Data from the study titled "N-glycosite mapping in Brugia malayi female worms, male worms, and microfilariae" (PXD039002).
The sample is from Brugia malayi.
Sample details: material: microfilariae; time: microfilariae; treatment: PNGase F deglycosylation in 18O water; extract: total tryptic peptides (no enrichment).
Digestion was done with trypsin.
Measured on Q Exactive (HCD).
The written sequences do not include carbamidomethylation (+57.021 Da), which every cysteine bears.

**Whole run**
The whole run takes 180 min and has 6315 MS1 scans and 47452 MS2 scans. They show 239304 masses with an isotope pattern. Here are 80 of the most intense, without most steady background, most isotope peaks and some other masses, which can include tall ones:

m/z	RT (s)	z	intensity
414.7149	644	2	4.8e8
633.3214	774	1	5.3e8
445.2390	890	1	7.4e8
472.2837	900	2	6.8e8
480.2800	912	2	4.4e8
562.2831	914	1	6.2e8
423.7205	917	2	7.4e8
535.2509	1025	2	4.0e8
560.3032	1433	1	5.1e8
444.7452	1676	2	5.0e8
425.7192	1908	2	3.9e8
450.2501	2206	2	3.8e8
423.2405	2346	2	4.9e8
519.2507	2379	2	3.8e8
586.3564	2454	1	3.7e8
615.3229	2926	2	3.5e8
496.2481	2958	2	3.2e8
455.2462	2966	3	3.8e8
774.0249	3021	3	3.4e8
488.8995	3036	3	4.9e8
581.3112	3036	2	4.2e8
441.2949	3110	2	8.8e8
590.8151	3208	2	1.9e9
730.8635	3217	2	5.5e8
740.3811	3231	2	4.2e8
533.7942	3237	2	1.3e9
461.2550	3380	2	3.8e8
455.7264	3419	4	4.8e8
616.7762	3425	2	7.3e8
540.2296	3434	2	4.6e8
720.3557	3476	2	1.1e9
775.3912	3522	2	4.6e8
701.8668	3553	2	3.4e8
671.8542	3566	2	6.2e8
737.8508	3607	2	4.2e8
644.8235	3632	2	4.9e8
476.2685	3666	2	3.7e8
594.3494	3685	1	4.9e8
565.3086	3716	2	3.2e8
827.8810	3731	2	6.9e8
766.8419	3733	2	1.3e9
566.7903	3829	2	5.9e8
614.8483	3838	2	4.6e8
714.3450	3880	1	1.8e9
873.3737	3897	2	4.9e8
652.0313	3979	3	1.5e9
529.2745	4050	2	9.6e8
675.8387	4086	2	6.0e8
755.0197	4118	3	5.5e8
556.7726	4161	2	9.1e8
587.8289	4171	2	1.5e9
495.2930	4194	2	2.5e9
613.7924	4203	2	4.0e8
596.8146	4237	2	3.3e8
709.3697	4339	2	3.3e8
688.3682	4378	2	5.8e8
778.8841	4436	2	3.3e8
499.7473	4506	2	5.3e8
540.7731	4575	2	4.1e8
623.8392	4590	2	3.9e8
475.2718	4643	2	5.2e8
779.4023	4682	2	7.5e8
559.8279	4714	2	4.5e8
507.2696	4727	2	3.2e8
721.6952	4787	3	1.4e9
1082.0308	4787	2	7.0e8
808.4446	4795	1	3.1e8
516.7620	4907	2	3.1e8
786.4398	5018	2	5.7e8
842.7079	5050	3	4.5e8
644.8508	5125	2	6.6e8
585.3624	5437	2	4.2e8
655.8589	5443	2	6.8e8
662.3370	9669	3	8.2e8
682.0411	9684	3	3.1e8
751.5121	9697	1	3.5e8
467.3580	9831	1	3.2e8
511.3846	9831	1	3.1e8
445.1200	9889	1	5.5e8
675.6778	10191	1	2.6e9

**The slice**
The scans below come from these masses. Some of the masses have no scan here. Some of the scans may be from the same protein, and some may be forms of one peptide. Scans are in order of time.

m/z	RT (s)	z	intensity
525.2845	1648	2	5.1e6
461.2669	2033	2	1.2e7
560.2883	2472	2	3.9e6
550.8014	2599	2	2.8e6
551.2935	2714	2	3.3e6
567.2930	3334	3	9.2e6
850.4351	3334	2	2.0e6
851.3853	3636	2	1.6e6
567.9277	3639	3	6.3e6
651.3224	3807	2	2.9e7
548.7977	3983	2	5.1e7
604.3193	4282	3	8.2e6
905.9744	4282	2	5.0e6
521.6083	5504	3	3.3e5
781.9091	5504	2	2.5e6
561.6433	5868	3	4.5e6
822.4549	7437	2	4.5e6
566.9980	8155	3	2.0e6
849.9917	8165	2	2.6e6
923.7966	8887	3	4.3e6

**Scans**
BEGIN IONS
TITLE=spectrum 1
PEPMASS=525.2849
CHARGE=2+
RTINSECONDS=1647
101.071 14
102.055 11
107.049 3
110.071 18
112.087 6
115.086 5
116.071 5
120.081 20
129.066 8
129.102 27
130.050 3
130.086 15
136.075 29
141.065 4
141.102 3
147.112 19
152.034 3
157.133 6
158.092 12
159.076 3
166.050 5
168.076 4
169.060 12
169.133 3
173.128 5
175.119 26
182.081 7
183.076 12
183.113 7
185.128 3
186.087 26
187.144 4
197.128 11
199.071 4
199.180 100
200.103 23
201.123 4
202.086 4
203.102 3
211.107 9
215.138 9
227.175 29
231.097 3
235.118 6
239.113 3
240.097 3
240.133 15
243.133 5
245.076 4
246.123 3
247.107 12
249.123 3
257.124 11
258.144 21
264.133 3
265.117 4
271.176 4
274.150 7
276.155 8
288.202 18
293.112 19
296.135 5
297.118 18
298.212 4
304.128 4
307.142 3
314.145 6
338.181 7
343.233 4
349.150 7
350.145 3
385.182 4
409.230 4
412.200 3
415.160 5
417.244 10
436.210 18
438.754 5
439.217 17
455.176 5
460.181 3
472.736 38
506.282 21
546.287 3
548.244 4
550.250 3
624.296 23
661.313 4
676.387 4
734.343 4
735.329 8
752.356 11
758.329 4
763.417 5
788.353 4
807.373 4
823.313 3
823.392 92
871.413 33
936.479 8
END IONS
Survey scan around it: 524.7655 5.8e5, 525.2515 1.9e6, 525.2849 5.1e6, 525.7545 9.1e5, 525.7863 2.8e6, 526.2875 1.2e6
Matched peaks: 147.112 -> y1 +K, 276.155 -> y2 +E, 439.217 -> y3 +Y, 624.296 -> y5 +GQ, 752.356 -> y6 +Q, 823.392 -> y7 +A, 412.200 -> y7++, 936.479 -> y8 +I, 227.175 -> b2 +II, 298.212 -> b3 +A, 129.102 -> y1-H2O, 130.086 -> y1-NH3, 258.144 -> y2-H2O, 550.250 -> y4-NH3, 734.343 -> y6-H2O, 735.329 -> y6-NH3, 199.180 -> a2, 257.124 -> internal AQG, 314.145 -> internal QGQ, 349.150 -> internal GQY, 385.182 -> internal AQGQ, 101.071 -> imm. Q, 102.055 -> imm. E, 136.075 -> imm. Y
Best match: IIAQGQYEK - 99%
From: BMA-PAT-6 (bma-pat-6, A0A1U7F474)

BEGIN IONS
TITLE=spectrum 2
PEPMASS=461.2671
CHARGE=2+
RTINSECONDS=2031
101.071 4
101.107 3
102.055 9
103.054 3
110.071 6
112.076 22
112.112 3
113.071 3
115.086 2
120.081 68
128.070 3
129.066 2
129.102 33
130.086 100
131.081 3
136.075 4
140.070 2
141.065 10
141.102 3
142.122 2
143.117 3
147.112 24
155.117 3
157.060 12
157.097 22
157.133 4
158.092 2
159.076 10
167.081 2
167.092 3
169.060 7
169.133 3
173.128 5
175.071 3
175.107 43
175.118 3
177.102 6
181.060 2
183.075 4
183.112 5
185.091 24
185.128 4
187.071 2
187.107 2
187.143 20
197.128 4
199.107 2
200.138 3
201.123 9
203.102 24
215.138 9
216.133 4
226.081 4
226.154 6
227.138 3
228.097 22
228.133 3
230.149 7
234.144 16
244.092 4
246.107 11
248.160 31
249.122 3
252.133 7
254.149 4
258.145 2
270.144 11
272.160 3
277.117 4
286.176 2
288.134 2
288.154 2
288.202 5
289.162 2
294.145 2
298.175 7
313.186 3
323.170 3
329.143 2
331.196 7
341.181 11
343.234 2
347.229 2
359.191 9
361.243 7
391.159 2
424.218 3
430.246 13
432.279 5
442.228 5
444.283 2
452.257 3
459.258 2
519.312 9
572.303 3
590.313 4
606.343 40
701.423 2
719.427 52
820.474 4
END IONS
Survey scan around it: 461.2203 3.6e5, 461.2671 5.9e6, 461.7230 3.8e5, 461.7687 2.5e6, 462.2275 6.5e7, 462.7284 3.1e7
Matched peaks: 147.112 -> y1 +K, 248.160 -> y2 +T, 361.243 -> y3 +I, 432.279 -> y4 +A, 519.312 -> y5 +S, 606.343 -> y6 +S, 719.427 -> y7 +L, 820.474 -> y8 +T, 203.102 -> b2 +TT, 129.102 -> y1-H2O, 130.086 -> y1-NH3, 230.149 -> y2-H2O, 343.234 -> y3-H2O, 701.423 -> y7-H2O, 185.091 -> b2-H2O, 298.175 -> b3-H2O, 175.107 -> a2, 452.257 -> precursor-H2O++, 131.081 -> internal SA-CO, 141.065 -> internal SA-H2O, 157.060 -> internal SS-H2O, 157.133 -> internal AI-CO, 159.076 -> internal SA, 173.128 -> internal LS-CO, 175.071 -> internal SS, 183.112 -> internal LS-H2O, 185.128 -> internal AI, 187.143 -> internal TL-CO, 197.128 -> internal TL-H2O, 201.123 -> internal LS, 215.138 -> internal TL, 228.097 -> internal SSA-H2O, 246.107 -> internal SSA, 254.149 -> internal SAI-H2O, 270.144 -> internal LSS-H2O, 272.160 -> internal SAI, 286.176 -> internal AIT, 288.154 -> internal LSS, 359.191 -> internal LSSA, 101.107 -> imm. K
Best match: TTLSSAITK - 99%
From: Elongation factor Tu, mitochondrial (Bma-tufm-1, A0A4E9F3W6)

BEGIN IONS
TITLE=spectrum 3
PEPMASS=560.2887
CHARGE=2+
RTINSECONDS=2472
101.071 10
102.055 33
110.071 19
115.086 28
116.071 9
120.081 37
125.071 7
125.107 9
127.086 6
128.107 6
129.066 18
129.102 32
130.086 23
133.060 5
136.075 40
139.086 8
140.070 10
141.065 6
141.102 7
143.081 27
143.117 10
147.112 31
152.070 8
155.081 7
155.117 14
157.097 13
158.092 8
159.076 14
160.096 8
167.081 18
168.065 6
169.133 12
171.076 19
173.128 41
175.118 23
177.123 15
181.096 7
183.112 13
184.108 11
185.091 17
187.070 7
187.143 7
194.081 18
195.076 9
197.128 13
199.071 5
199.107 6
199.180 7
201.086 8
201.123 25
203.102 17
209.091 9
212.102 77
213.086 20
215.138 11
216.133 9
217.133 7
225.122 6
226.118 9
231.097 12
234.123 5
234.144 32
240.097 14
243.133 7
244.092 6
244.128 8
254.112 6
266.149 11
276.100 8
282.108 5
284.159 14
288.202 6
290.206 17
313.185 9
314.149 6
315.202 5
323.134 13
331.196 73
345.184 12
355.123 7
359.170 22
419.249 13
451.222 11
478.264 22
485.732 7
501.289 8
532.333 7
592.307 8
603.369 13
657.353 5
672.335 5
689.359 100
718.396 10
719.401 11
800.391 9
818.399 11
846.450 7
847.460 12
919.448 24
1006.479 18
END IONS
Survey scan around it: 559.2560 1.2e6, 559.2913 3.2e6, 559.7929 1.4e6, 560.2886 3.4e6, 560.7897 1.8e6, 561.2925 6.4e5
Matched peaks: 147.112 -> y1 +K, 234.144 -> y2 +S, 331.196 -> y3 +P, 478.264 -> y4 +F, 592.307 -> y5 +N, 689.359 -> y6 +P, 345.184 -> y6++, 818.399 -> y7 +E, 919.448 -> y8 +T, 1006.479 -> y9 +S, 201.123 -> b2 +LS, 129.102 -> y1-H2O, 130.086 -> y1-NH3, 216.133 -> y2-H2O, 313.185 -> y3-H2O, 672.335 -> y6-NH3, 800.391 -> y7-H2O, 451.222 -> y8-H2O++, 183.112 -> b2-H2O, 284.159 -> b3-H2O, 173.128 -> a2, 359.170 -> internal PNF, 102.055 -> imm. E, 120.081 -> imm. F
Best match: LSTEPNFPSK - 99%
From: BMA-PAT-6 (bma-pat-6, A0A1U7F474)

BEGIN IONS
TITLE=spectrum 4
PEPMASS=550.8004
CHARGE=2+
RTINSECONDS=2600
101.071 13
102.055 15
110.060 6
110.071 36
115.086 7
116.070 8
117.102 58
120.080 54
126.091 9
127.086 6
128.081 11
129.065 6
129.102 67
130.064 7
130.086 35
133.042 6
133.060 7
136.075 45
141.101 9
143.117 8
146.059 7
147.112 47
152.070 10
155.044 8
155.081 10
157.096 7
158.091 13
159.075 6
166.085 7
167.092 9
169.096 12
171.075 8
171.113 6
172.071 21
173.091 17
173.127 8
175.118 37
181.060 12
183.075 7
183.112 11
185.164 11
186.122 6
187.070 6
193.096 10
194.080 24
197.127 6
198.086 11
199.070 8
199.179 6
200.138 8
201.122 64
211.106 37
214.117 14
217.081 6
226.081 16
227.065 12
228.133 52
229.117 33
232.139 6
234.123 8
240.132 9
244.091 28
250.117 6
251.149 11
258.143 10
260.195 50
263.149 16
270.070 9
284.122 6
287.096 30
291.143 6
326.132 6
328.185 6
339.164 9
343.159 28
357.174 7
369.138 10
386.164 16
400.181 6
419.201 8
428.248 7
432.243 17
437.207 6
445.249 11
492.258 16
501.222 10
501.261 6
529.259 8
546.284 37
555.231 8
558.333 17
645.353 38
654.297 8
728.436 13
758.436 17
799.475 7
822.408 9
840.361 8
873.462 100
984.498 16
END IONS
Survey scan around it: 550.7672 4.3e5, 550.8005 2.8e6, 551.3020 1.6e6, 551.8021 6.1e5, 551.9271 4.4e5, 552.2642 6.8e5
Matched peaks: 147.112 -> y1 +K, 260.195 -> y2 +L, 432.243 -> y4 +GD, 546.284 -> y5 +N, 645.353 -> y6 +V, 758.436 -> y7 +I, 873.462 -> y8 +D, 501.261 -> y9++ +Q, 228.133 -> b2 +VQ, 343.159 -> b3 +D, 129.102 -> y1-H2O, 130.086 -> y1-NH3, 529.259 -> y5-NH3, 984.498 -> y9-NH3, 492.258 -> y9-H2O++, 211.106 -> b2-NH3, 326.132 -> b3-NH3, 200.138 -> a2, 287.096 -> internal NGD, 328.185 -> internal DIV, 357.174 -> internal QDI, 386.164 -> internal VNGD, 400.181 -> internal NGDL, 101.071 -> imm. Q
Best match: VQDIVNGDLK - 99%
From: BMA-PAT-6 (bma-pat-6, A0A1U7F474)

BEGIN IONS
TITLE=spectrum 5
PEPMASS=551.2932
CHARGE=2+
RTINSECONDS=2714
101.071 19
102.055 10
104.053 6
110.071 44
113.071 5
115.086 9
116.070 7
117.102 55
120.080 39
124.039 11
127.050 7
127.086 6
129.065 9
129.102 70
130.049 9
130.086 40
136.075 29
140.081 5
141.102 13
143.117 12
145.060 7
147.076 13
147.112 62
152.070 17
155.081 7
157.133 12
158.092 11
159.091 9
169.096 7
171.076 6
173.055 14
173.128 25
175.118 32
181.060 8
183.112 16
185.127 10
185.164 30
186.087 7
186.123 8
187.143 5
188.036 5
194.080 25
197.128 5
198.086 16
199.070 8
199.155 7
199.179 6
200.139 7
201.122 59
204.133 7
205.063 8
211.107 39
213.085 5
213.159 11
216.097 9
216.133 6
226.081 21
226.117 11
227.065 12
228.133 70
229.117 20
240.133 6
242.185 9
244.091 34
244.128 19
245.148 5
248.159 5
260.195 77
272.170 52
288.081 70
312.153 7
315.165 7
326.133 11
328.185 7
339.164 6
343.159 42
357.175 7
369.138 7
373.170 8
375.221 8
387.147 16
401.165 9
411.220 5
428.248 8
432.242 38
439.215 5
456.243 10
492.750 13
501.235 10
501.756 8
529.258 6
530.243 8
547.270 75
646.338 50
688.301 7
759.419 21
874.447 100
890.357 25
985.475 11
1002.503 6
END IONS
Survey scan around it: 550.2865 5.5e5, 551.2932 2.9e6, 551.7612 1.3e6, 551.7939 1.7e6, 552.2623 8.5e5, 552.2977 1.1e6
Compared with scan 4, the neutral mass is about 0.99 Da heavier. Recurring here: scan 4's b2, b3, y1, y2 and y4. Shifted by that mass, divided by the ion's charge: scan 4's y5 to 547.270, y6 to 646.338, y7 to 759.419, y8 to 874.447, y9++ to 501.756.
Matched peaks: 147.112 -> y1 +K, 260.195 -> y2 +L, 375.221 -> y3 +D, 432.242 -> y4 +G, 547.270 -> y5 +N(deam), 646.338 -> y6 +V, 759.419 -> y7 +I, 874.447 -> y8 +D, 1002.503 -> y9 +Q, 501.756 -> y9++, 228.133 -> b2 +VQ, 343.159 -> b3 +D, 456.243 -> b4 +I, 129.102 -> y1-H2O, 130.086 -> y1-NH3, 242.185 -> y2-H2O, 529.258 -> y5-H2O, 530.243 -> y5-NH3, 985.475 -> y9-NH3, 492.750 -> y9-H2O++, 211.107 -> b2-NH3, 326.133 -> b3-NH3, 439.215 -> b4-NH3, 200.139 -> a2, 315.165 -> a3, 428.248 -> a4, 288.081 -> internal N(deam)GD, 328.185 -> internal DIV, 357.175 -> internal QDI, 387.147 -> internal VN(deam)GD, 401.165 -> internal N(deam)GDL, 101.071 -> imm. Q
Best match: VQDIVN(deam)GDLK - 99%
From: BMA-PAT-6 (bma-pat-6, A0A1U7F474)

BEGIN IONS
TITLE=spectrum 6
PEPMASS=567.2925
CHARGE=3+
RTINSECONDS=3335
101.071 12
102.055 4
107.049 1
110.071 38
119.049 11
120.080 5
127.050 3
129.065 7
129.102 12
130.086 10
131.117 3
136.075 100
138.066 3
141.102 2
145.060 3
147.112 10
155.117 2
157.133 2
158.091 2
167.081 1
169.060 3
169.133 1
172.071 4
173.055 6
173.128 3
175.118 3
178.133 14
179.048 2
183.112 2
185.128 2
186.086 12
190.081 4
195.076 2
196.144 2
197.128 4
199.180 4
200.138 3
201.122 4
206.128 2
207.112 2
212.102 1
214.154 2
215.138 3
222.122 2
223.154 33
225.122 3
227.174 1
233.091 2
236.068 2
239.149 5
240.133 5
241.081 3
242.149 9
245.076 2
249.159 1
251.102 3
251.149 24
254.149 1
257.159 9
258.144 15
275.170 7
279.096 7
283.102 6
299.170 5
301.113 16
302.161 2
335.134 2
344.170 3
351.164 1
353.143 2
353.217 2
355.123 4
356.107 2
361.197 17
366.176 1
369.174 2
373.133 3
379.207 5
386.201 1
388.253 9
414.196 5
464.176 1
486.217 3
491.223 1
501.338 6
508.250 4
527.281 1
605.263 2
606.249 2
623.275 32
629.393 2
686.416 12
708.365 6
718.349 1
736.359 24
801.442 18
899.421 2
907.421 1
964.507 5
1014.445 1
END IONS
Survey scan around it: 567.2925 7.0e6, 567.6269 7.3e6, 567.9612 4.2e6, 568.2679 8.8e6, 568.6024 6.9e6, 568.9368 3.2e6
Matched peaks: 147.112 -> y1 +K, 275.170 -> y2 +Q, 388.253 -> y3 +I, 501.338 -> y4 +I, 629.393 -> y5 +Q, 686.416 -> y6 +G, 801.442 -> y7 +D, 964.507 -> y8 +Y, 251.149 -> b2 +HI, 379.207 -> b3 +Q, 508.250 -> b4 +E, 623.275 -> b5 +D, 736.359 -> b6 +L, 899.421 -> b7 +Y, 1014.445 -> b8 +D, 129.102 -> y1-H2O, 130.086 -> y1-NH3, 257.159 -> y2-H2O, 258.144 -> y2-NH3, 361.197 -> b3-H2O, 491.223 -> b4-NH3, 605.263 -> b5-H2O, 606.249 -> b5-NH3, 718.349 -> b6-H2O, 223.154 -> a2, 708.365 -> a6, 145.060 -> internal DG-CO, 158.091 -> internal GQ-CO, 173.055 -> internal DG, 186.086 -> internal GQ, 199.180 -> internal II-CO, 214.154 -> internal IQ-CO, 227.174 -> internal II, 242.149 -> internal IQ, 245.076 -> internal ED, 251.102 -> internal YD-CO, 279.096 -> internal YD, 299.170 -> internal GQI, 301.113 -> internal DGQ, 355.123 -> internal QED-H2O, 373.133 -> internal QED, 414.196 -> internal DGQI, 464.176 -> internal YDGQ, 486.217 -> internal IQED, 101.071 -> imm. Q, 102.055 -> imm. E, 110.071 -> imm. H, 136.075 -> imm. Y
Best match: HIQEDLYDGQIIQK - 99%
From: BMA-PAT-6 (bma-pat-6, A0A1U7F474)

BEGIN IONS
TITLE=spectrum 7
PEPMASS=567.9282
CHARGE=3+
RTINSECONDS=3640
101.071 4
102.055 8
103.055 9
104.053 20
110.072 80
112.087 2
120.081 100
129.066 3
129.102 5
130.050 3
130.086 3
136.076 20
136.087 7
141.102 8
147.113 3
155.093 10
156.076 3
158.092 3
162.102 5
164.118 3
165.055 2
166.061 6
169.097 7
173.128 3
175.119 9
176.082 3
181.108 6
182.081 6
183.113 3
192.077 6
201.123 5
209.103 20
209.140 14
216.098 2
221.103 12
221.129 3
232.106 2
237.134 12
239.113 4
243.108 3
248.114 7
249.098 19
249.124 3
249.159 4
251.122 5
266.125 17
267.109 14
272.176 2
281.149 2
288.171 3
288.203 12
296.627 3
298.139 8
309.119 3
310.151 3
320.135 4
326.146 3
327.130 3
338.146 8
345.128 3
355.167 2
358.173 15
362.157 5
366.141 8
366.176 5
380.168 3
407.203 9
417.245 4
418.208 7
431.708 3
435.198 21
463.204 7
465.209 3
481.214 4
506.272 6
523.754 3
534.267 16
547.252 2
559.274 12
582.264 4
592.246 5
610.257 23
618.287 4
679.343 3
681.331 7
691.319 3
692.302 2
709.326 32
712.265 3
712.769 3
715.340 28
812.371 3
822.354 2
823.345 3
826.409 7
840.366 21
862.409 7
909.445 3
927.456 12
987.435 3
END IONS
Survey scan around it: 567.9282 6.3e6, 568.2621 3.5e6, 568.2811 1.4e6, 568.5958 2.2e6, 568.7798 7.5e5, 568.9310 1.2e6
Matched peaks: 182.081 -> y1 +Y, 281.149 -> y2 +V, 418.208 -> y3 +H, 547.252 -> y4 +E, 618.287 -> y5 +A, 715.340 -> y6 +P, 358.173 -> y6++, 862.409 -> y7 +F, 431.708 -> y7++, 266.125 -> b2 +HQ, 380.168 -> b3 +N, 481.214 -> b4 +T, 610.257 -> b5 +E, 709.326 -> b6 +V, 355.167 -> b6++, 840.366 -> b7 +M, 987.435 -> b8 +F, 248.114 -> b2-H2O, 249.098 -> b2-NH3, 362.157 -> b3-H2O, 463.204 -> b4-H2O, 232.106 -> b4-H2O++, 592.246 -> b5-H2O, 296.627 -> b5-H2O++, 691.319 -> b6-H2O, 692.302 -> b6-NH3, 822.354 -> b7-H2O, 823.345 -> b7-NH3, 582.264 -> a5, 681.331 -> a6, 812.371 -> a7, 141.102 -> internal PA-CO, 169.097 -> internal PA, 209.140 -> internal HV-CO, 216.098 -> internal NT, 237.134 -> internal HV, 239.113 -> internal EH-CO, 243.108 -> internal QN, 267.109 -> internal EH, 298.139 -> internal PAE, 320.135 -> internal AEH-H2O, 338.146 -> internal AEH, 366.176 -> internal EHV, 435.198 -> internal PAEH, 534.267 -> internal PAEHV, 101.071 -> imm. Q, 102.055 -> imm. E, 104.053 -> imm. M, 110.072 -> imm. H, 120.081 -> imm. F, 136.076 -> imm. Y
Best match: HQNTEVMFPAEHVY - 99%
From: Elongation factor Tu, mitochondrial (Bma-tufm-1, A0A4E9F3W6)

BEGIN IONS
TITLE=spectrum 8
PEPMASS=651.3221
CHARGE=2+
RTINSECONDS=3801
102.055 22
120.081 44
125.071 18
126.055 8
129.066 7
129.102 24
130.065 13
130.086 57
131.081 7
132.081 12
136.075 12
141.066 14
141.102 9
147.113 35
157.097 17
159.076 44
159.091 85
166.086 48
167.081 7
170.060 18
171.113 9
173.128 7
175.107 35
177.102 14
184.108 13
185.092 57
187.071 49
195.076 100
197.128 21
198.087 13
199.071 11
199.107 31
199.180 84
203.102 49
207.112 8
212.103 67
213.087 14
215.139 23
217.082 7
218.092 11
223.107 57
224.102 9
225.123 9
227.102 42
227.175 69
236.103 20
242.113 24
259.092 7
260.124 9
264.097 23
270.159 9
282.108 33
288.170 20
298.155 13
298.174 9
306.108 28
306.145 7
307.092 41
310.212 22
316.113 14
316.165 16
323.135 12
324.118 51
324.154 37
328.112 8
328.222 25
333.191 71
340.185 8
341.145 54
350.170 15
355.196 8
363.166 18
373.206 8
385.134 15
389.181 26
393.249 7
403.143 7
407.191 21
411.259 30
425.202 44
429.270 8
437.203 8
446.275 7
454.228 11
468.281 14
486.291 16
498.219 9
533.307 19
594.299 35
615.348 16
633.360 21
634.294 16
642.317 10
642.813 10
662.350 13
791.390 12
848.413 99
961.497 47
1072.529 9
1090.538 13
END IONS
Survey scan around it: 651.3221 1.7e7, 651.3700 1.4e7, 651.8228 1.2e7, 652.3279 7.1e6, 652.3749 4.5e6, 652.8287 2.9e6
Matched peaks: 147.113 -> y1 +K, 333.191 -> y2 +W, 446.275 -> y3 +I, 533.307 -> y4 +S, 662.350 -> y5 +E, 791.390 -> y6 +E, 848.413 -> y7 +G, 961.497 -> y8 +I, 1090.538 -> y9 +E, 594.299 -> y10++ +P, 212.103 -> b2 +NP, 341.145 -> b3 +E, 454.228 -> b4 +I, 129.102 -> y1-H2O, 130.086 -> y1-NH3, 316.165 -> y2-NH3, 1072.529 -> y9-H2O, 195.076 -> b2-NH3, 323.135 -> b3-H2O, 324.118 -> b3-NH3, 437.203 -> b4-NH3, 184.108 -> a2, 642.317 -> precursor-H2O++, 642.813 -> precursor-NH3++, 316.113 -> internal GEE, 340.185 -> internal PEI, 403.143 -> internal GEES, 102.055 -> imm. E, 159.091 -> imm. W
Best match: NPEIGEESIWK - 99%
From: Elongation factor Tu, mitochondrial (Bma-tufm-1, A0A4E9F3W6)

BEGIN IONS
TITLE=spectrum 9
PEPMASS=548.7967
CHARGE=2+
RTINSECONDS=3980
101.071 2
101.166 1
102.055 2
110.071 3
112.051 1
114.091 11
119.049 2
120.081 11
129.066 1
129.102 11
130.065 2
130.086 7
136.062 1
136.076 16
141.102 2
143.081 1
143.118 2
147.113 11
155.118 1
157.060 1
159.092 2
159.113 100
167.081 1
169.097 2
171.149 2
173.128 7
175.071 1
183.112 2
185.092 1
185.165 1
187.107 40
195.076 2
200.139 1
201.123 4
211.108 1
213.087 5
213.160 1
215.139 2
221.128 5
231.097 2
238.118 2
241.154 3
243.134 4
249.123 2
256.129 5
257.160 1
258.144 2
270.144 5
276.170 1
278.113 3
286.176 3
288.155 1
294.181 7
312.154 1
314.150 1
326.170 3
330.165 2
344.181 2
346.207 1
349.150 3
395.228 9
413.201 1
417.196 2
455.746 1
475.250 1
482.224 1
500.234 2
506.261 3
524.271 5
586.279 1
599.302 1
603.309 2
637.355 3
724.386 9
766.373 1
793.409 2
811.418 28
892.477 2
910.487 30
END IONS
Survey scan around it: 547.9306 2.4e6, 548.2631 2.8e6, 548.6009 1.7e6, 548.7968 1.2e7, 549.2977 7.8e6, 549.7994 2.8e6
Matched peaks: 147.113 -> y1 +K, 294.181 -> y2 +F, 395.228 -> y3 +T, 524.271 -> y4 +E, 637.355 -> y5 +L, 724.386 -> y6 +S, 811.418 -> y7 +S, 910.487 -> y8 +V, 455.746 -> y8++, 187.107 -> b2 +SV, 286.176 -> b3 +V, 129.102 -> y1-H2O, 130.086 -> y1-NH3, 276.170 -> y2-H2O, 506.261 -> y4-H2O, 793.409 -> y7-H2O, 892.477 -> y8-H2O, 169.097 -> b2-H2O, 159.113 -> a2, 157.060 -> internal SS-H2O, 173.128 -> internal SL-CO, 175.071 -> internal SS, 183.112 -> internal SL-H2O, 201.123 -> internal SL, 213.087 -> internal ET-H2O, 215.139 -> internal LE-CO, 221.128 -> internal TF-CO, 231.097 -> internal ET, 243.134 -> internal LE, 249.123 -> internal TF, 270.144 -> internal SSL-H2O, 288.155 -> internal SSL, 312.154 -> internal SLE-H2O, 326.170 -> internal LET-H2O, 330.165 -> internal SLE, 344.181 -> internal LET, 417.196 -> internal SSLE, 102.055 -> imm. E, 120.081 -> imm. F
Best match: SVVSSLETFK - 99%
From: Elongation factor Tu, mitochondrial (Bma-tufm-1, A0A4E9F3W6)
Further peaks fit a co-eluting peptide: YNAVLEDAYQEAQK (3+), giving 278.113 -> b2, 346.207 -> y3, 349.150 -> b3, 475.250 -> y4, 603.309 -> y5, 766.373 -> y6

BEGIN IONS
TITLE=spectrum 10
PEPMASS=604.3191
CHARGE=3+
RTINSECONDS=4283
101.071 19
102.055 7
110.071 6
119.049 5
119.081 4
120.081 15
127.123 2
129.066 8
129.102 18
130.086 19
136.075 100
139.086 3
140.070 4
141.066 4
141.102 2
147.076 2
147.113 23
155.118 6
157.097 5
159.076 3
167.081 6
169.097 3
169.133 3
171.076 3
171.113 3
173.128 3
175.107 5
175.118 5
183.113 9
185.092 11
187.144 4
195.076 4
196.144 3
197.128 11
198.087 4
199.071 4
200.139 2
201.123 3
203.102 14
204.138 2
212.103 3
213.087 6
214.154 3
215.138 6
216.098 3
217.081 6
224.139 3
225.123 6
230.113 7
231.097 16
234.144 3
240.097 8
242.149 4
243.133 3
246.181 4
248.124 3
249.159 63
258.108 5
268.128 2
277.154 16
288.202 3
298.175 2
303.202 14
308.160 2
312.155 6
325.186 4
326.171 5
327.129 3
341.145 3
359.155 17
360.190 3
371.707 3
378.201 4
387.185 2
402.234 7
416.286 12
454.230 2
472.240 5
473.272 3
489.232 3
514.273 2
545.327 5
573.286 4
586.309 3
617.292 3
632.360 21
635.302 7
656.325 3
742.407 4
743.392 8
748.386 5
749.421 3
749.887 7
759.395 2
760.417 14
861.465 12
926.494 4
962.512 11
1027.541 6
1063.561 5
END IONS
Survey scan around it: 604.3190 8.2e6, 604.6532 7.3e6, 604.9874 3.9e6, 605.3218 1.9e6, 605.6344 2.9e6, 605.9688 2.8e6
Matched peaks: 147.113 -> y1 +K, 246.181 -> y2 +V, 303.202 -> y3 +G, 416.286 -> y4 +L, 545.327 -> y5 +E, 632.360 -> y6 +S, 760.417 -> y7 +Q, 861.465 -> y8 +T, 962.512 -> y9 +T, 1063.561 -> y10 +T, 277.154 -> b2 +YI, 378.201 -> b3 +T, 635.302 -> b5 +EQ, 748.386 -> b6 +L, 129.102 -> y1-H2O, 130.086 -> y1-NH3, 742.407 -> y7-H2O, 743.392 -> y7-NH3, 371.707 -> y7-H2O++, 360.190 -> b3-H2O, 489.232 -> b4-H2O, 617.292 -> b5-H2O, 249.159 -> a2, 157.097 -> internal GV, 171.113 -> internal LG, 175.107 -> internal TT-CO, 185.092 -> internal TT-H2O, 187.144 -> internal IT-CO, 197.128 -> internal IT-H2O, 198.087 -> internal QS-H2O, 199.071 -> internal SE-H2O, 203.102 -> internal TT, 212.103 -> internal TQ-H2O, 213.087 -> internal TE-H2O, 214.154 -> internal QL-CO, 215.138 -> internal IT, 216.098 -> internal QS, 217.081 -> internal SE, 225.123 -> internal EL-H2O, 230.113 -> internal TQ, 231.097 -> internal TE, 240.097 -> internal EQ-H2O, 242.149 -> internal QL, 243.133 -> internal EL, 258.108 -> internal EQ, 341.145 -> internal TEQ-H2O, 359.155 -> internal TEQ, 387.185 -> internal SELG, 472.240 -> internal ITEQ, 101.071 -> imm. Q, 102.055 -> imm. E, 136.075 -> imm. Y
Best match: YITEQLTTTQSELGVK - 99%
From: BMA-PAT-6 (bma-pat-6, A0A1U7F474)

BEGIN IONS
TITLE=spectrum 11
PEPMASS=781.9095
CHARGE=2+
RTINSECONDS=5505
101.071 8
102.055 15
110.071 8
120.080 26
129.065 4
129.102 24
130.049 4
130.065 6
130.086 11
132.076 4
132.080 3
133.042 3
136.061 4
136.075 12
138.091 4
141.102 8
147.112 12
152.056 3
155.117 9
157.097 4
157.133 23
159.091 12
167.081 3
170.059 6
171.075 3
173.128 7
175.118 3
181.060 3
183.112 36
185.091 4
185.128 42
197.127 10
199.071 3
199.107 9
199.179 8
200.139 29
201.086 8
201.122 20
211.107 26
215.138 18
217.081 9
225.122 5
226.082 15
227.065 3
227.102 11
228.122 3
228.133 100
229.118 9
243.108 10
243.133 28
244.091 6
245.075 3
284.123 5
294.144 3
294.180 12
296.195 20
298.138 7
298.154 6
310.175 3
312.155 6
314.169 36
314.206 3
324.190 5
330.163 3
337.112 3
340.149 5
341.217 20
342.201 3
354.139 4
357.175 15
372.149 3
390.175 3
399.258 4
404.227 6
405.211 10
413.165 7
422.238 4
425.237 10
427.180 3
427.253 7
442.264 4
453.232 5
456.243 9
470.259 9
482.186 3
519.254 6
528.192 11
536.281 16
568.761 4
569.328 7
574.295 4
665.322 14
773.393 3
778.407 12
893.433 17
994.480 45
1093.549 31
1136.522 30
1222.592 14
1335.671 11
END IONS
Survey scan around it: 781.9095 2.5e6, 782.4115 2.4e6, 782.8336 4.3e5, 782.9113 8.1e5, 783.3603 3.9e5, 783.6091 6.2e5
Matched peaks: 147.112 -> y1 +K, 294.180 -> y2 +F, 422.238 -> y3 +Q, 536.281 -> y4 +N, 665.322 -> y5 +E, 778.407 -> y6 +L, 893.433 -> y7 +D, 994.480 -> y8 +T, 1093.549 -> y9 +V, 1222.592 -> y10 +E, 1335.671 -> y11 +L, 228.133 -> b2 +IN, 341.217 -> b3 +L, 470.259 -> b4 +E, 569.328 -> b5 +V, 129.102 -> y1-H2O, 130.086 -> y1-NH3, 404.227 -> y3-H2O, 405.211 -> y3-NH3, 519.254 -> y4-NH3, 211.107 -> b2-NH3, 324.190 -> b3-NH3, 453.232 -> b4-NH3, 200.139 -> a2, 442.264 -> a4, 773.393 -> precursor-NH3++, 312.155 -> internal EVT-H2O, 330.163 -> internal EVT, 342.201 -> internal LEV, 354.139 -> internal ENQ-H2O, 357.175 -> internal NLE, 372.149 -> internal ENQ, 390.175 -> internal NQF, 456.243 -> internal NLEV, 101.071 -> imm. Q, 102.055 -> imm. E, 120.080 -> imm. F
Best match: INLEVTDLENQFK - 99%
From: BMA-PAT-6 (bma-pat-6, A0A1U7F474)

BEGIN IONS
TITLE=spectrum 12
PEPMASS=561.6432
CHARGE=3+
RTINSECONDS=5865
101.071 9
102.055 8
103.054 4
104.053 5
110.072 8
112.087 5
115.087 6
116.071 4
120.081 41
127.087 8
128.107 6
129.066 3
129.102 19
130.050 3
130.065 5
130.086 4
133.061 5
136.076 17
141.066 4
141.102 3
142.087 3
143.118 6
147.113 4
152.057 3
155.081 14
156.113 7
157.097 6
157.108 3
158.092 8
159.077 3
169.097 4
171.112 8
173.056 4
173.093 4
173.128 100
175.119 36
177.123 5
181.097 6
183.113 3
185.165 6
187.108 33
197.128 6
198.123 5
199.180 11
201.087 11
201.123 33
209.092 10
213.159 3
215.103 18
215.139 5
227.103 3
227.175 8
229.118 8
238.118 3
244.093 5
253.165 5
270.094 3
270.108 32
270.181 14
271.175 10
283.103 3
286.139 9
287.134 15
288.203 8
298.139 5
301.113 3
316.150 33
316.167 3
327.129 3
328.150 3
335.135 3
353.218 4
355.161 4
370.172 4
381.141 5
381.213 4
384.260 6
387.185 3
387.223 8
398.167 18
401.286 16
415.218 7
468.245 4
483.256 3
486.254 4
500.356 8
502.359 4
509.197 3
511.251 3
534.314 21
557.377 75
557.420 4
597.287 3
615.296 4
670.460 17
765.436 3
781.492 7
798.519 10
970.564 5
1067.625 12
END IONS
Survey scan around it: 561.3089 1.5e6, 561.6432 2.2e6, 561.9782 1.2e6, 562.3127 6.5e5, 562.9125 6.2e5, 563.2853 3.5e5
Matched peaks: 175.119 -> y1 +R, 288.203 -> y2 +L, 401.286 -> y3 +L, 500.356 -> y4 +V, 557.377 -> y5 +G, 670.460 -> y6 +L, 798.519 -> y7 +Q, 970.564 -> y9 +GD, 1067.625 -> y10 +P, 534.314 -> y10++, 201.123 -> b2 +SL, 316.150 -> b3 +D, 415.218 -> b4 +V, 486.254 -> b5 +A, 615.296 -> b6 +E, 157.108 -> y1-H2O, 158.092 -> y1-NH3, 271.175 -> y2-NH3, 384.260 -> y3-NH3, 781.492 -> y7-NH3, 183.113 -> b2-H2O, 298.139 -> b3-H2O, 468.245 -> b5-H2O, 597.287 -> b6-H2O, 173.128 -> a2, 387.223 -> a4, 127.087 -> internal PG-CO, 129.102 -> internal GV-CO, 143.118 -> internal VA-CO, 155.081 -> internal PG, 157.097 -> internal GV, 171.112 -> internal VA, 173.056 -> internal GD, 173.093 -> internal AE-CO, 185.165 -> internal VL-CO, 187.108 -> internal DV-CO, 199.180 -> internal LL-CO, 201.087 -> internal AE, 209.092 -> internal EP-H2O, 213.159 -> internal VL, 215.103 -> internal DV, 227.103 -> internal EP, 227.175 -> internal LL, 229.118 -> internal LD, 244.093 -> internal DQ, 270.108 -> internal PGD, 270.181 -> internal LGV, 286.139 -> internal DVA, 301.113 -> internal GDQ, 355.161 -> internal AEPG, 398.167 -> internal PGDQ, 511.251 -> internal PGDQL, 101.071 -> imm. Q, 102.055 -> imm. E, 112.087 -> imm. R-NH3
Best match: SLDVAEPGDQLGVLLR at M+1 - 99%
From: Elongation factor Tu, mitochondrial (Bma-tufm-1, A0A4E9F3W6)

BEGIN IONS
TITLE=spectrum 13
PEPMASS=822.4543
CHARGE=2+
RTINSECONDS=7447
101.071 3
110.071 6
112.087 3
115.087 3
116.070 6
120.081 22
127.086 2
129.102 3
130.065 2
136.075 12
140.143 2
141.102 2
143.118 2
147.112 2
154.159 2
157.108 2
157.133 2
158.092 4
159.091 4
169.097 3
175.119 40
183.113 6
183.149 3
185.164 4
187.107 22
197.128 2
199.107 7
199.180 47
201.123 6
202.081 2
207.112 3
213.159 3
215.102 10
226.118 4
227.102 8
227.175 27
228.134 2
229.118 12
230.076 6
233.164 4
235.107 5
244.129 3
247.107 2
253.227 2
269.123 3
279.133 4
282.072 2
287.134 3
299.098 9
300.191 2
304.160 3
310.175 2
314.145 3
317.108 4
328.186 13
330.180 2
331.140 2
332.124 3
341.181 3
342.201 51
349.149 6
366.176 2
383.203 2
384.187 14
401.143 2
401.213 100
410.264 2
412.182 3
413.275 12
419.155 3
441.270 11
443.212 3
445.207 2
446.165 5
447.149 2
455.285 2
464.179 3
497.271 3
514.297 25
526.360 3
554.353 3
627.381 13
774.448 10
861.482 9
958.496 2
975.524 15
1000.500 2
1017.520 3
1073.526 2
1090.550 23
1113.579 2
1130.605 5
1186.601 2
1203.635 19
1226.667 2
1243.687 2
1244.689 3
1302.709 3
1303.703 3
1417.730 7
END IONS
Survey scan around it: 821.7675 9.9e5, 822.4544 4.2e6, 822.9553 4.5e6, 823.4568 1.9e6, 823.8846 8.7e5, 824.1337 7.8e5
Matched peaks: 175.119 -> y1 +R, 304.160 -> y2 +E, 401.213 -> y3 +P, 514.297 -> y4 +I, 627.381 -> y5 +I, 774.448 -> y6 +F, 861.482 -> y7 +S, 975.524 -> y8 +N, 1090.550 -> y9 +D, 1203.635 -> y10 +L, 1302.709 -> y11 +V, 1417.730 -> y12 +D, 227.175 -> b2 +LL, 342.201 -> b3 +D, 441.270 -> b4 +V, 554.353 -> b5 +L, 1017.520 -> b9, 1130.605 -> b10 +I, 1243.687 -> b11 +I, 157.108 -> y1-H2O, 158.092 -> y1-NH3, 287.134 -> y2-NH3, 383.203 -> y3-H2O, 384.187 -> y3-NH3, 497.271 -> y4-NH3, 958.496 -> y8-NH3, 1073.526 -> y9-NH3, 1186.601 -> y10-NH3, 1000.500 -> b9-NH3, 1113.579 -> b10-NH3, 1226.667 -> b11-NH3, 199.180 -> a2, 413.275 -> a4, 526.360 -> a5, 185.164 -> internal VL-CO, 187.107 -> internal DV-CO, 199.107 -> internal PE-CO, 201.123 -> internal LD-CO, 202.081 -> internal NS, 207.112 -> internal SF-CO, 213.159 -> internal VL, 215.102 -> internal DV, 227.102 -> internal PE, 229.118 -> internal LD, 230.076 -> internal DN, 235.107 -> internal SF, 299.098 -> internal DNS-H2O, 317.108 -> internal DNS, 328.186 -> internal LDV, 331.140 -> internal NSF-H2O, 349.149 -> internal NSF, 443.212 -> internal DVLD, 464.179 -> internal DNSF, 112.087 -> imm. R-NH3, 120.081 -> imm. F, 1244.689 -> b11 isotope, 1303.703 -> y11 isotope
Best match: LLDVLDNSFIIPER - 99%
From: Elongation factor Tu, mitochondrial (Bma-tufm-1, A0A4E9F3W6)

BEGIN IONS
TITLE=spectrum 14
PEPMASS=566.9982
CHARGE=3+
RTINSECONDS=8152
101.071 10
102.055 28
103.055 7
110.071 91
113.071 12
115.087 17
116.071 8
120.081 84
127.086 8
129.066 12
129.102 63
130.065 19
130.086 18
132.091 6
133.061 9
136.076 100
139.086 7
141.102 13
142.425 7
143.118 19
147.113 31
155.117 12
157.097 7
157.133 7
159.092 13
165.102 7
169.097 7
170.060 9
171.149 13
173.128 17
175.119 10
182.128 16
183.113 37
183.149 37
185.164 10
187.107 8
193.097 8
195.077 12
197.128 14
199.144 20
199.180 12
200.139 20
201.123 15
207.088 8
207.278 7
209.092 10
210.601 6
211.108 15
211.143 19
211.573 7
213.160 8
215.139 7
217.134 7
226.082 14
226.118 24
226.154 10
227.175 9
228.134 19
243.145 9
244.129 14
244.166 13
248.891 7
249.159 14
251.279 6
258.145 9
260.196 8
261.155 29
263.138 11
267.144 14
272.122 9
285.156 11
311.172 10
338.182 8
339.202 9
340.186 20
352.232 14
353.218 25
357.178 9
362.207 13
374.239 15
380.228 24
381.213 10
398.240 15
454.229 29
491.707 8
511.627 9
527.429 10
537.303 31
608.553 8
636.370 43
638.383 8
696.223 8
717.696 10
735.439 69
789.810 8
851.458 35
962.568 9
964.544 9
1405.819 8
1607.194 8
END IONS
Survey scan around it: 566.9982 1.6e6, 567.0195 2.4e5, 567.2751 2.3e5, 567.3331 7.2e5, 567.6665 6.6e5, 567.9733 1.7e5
Matched peaks: 147.113 -> y1 +K, 261.155 -> y2 +N, 374.239 -> y3 +L, 537.303 -> y4 +Y, 636.370 -> y5 +V, 735.439 -> y6 +V, 962.568 -> y8 +NI, 228.134 -> b2 +QV, 285.156 -> b3 +G, 398.240 -> b4 +I, 851.458 -> b8, 964.544 -> b9 +I, 129.102 -> y1-H2O, 130.086 -> y1-NH3, 243.145 -> y2-H2O, 244.129 -> y2-NH3, 211.108 -> b2-NH3, 267.144 -> b3-H2O, 380.228 -> b4-H2O, 381.213 -> b4-NH3, 101.071 -> a1, 200.139 -> a2, 340.186 -> internal PLE, 357.178 -> internal LEN, 362.207 -> internal VVY, 454.229 -> internal PLEN, 102.055 -> imm. E, 136.076 -> imm. Y
Best match: QVGIPLENIVVYLNK - 99%
From: Elongation factor Tu, mitochondrial (Bma-tufm-1, A0A4E9F3W6)

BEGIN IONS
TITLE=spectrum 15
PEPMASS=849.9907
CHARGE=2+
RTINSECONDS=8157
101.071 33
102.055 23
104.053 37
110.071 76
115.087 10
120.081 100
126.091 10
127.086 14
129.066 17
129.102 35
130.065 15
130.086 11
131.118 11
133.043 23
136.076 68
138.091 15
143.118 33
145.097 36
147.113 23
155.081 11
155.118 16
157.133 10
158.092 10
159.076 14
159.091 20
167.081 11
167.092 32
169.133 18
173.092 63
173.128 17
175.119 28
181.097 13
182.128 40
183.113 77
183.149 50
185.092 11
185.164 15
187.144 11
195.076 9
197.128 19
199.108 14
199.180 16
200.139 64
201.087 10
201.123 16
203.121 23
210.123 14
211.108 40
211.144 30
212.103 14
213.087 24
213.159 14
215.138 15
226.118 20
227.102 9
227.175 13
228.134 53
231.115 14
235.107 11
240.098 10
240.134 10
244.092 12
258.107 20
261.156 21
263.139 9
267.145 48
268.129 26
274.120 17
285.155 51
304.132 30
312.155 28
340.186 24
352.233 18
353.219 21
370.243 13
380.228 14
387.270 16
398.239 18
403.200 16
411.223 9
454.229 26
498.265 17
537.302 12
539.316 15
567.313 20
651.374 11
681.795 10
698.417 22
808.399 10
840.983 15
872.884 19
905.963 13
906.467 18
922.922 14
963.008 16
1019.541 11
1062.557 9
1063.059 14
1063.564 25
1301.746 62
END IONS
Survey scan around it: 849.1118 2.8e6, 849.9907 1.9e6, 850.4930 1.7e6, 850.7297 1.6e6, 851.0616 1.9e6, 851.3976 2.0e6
The same neutral mass as scan 14, in a different charge state and at about the same time. The peaks in common include scan 14's b2, b3, b4, y1, y2 and y4.
Matched peaks: 147.113 -> y1 +K, 261.156 -> y2 +N, 537.302 -> y4 +YL, 1301.746 -> y11, 651.374 -> y11++, 228.134 -> b2 +QV, 285.155 -> b3 +G, 398.239 -> b4 +I, 129.102 -> y1-H2O, 130.086 -> y1-NH3, 210.123 -> b2-H2O, 211.108 -> b2-NH3, 267.145 -> b3-H2O, 268.129 -> b3-NH3, 380.228 -> b4-H2O, 101.071 -> a1, 200.139 -> a2, 370.243 -> a4, 840.983 -> precursor-H2O++, 340.186 -> internal PLE, 454.229 -> internal PLEN, 567.313 -> internal PLENI, 102.055 -> imm. E, 136.076 -> imm. Y
Best match: QVGIPLENIVVYLNK - 90%
From: Elongation factor Tu, mitochondrial (Bma-tufm-1, A0A4E9F3W6)

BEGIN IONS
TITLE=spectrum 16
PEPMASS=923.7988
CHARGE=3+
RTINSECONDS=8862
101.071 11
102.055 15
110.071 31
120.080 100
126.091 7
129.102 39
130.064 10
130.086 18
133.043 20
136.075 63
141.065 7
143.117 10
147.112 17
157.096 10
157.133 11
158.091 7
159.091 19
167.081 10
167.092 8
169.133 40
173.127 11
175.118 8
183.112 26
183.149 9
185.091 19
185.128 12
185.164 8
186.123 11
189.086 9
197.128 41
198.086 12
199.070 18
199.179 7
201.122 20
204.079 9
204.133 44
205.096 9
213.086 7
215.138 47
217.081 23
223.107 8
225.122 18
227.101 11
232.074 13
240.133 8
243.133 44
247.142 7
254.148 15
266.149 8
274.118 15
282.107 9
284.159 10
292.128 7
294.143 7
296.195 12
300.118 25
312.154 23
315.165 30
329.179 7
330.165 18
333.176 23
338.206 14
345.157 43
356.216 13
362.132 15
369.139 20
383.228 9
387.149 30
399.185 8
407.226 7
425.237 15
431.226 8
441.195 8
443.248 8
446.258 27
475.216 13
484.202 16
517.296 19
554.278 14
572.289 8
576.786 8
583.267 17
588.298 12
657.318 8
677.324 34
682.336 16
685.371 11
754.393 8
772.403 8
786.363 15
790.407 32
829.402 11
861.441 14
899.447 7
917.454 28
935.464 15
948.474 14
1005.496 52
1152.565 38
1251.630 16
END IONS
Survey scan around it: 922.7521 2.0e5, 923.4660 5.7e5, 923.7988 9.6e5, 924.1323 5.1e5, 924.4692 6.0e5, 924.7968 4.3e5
Matched peaks: 147.112 -> y1 +K, 204.133 -> y2 +G, 333.176 -> y3 +E, 167.092 -> y3++, 446.258 -> y4 +L, 517.296 -> y5 +A, 677.324 -> y6 +C, 790.407 -> y7 +L, 861.441 -> y8 +A, 431.226 -> y8++, 948.474 -> y9 +S, 1005.496 -> y10 +G, 1152.565 -> y11 +F, 576.786 -> y11++, 1251.630 -> y12 +V, 917.454 -> y18++, 243.133 -> b2 +EL, 356.216 -> b3 +L, 443.248 -> b4 +S, 572.289 -> b5 +E, 685.371 -> b6 +L, 772.403 -> b7 +S, 935.464 -> b8 +Y, 129.102 -> y1-H2O, 130.086 -> y1-NH3, 186.123 -> y2-H2O, 315.165 -> y3-H2O, 330.165 -> y6-H2O++, 225.122 -> b2-H2O, 338.206 -> b3-H2O, 425.237 -> b4-H2O, 554.278 -> b5-H2O, 754.393 -> b7-H2O, 102.055 -> a1, 215.138 -> a2, 157.096 -> internal PS-CO, 157.133 -> internal AL-CO, 167.081 -> internal PS-H2O, 169.133 -> internal PV-CO, 173.127 -> internal LS-CO, 183.112 -> internal LS-H2O, 185.091 -> internal PS, 185.128 -> internal AL, 189.086 -> internal SE-CO, 197.128 -> internal PV, 199.070 -> internal SE-H2O, 201.122 -> internal LS, 204.079 -> internal CA-CO, 205.096 -> internal FG, 217.081 -> internal SE, 232.074 -> internal CA, 247.142 -> internal VF, 266.149 -> internal SPV-H2O, 274.118 -> internal LC, 282.107 -> internal PSD-H2O, 284.159 -> internal SPV, 292.128 -> internal FGS, 296.195 -> internal PVV, 300.118 -> internal PSD, 329.179 -> internal GSAL, 345.157 -> internal ALC, 383.228 -> internal SPVV, 387.149 -> internal PSDS, 399.185 -> internal DSPV, 484.202 -> internal PSDSP, 583.267 -> internal PSDSPV, 120.080 -> imm. F, 133.043 -> imm. C(cam), 136.075 -> imm. Y
Best match: ELLSELSYPSDSPVVFGSALCALEGK at M+1 - 99%
From: Elongation factor Tu, mitochondrial (Bma-tufm-1, A0A4E9F3W6)

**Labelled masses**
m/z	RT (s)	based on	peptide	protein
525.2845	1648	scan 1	IIAQGQYEK	bma-pat-6
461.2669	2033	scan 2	TTLSSAITK	Bma-tufm-1
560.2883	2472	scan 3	LSTEPNFPSK	bma-pat-6
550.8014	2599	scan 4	VQDIVNGDLK	bma-pat-6
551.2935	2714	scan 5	VQDIVN(deam)GDLK	bma-pat-6
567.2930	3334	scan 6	HIQEDLYDGQIIQK	bma-pat-6
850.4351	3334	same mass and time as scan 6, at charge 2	HIQEDLYDGQIIQK	bma-pat-6
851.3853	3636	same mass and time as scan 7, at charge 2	HQNTEVMFPAEHVY	Bma-tufm-1
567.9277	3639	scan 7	HQNTEVMFPAEHVY	Bma-tufm-1
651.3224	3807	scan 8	NPEIGEESIWK	Bma-tufm-1
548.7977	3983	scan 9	SVVSSLETFK	Bma-tufm-1
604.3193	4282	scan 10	YITEQLTTTQSELGVK	bma-pat-6
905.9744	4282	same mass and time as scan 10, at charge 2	YITEQLTTTQSELGVK	bma-pat-6
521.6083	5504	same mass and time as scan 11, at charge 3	INLEVTDLENQFK	bma-pat-6
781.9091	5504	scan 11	INLEVTDLENQFK	bma-pat-6
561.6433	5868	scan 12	SLDVAEPGDQLGVLLR at M+1	Bma-tufm-1
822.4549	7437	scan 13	LLDVLDNSFIIPER	Bma-tufm-1
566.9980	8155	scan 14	QVGIPLENIVVYLNK	Bma-tufm-1
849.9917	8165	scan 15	QVGIPLENIVVYLNK	Bma-tufm-1
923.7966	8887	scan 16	ELLSELSYPSDSPVVFGSALCALEGK at M+1	Bma-tufm-1

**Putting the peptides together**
- Scans 1, 3, 4, 5, 6, 10 and 11: 6 peptides of BMA-PAT-6 (bma-pat-6, A0A1U7F474). These scans cover residues 10-19, 125-138, 174-182, 237-252, 287-299 and 354-363 of its 379 residues.
- Scans 2, 7, 8, 9, 12, 13, 14, 15 and 16: 8 peptides of Elongation factor Tu, mitochondrial (Bma-tufm-1, A0A4E9F3W6). These scans cover residues 70-78, 169-183, 202-266, 302-311 and 313-328 of its 502 residues.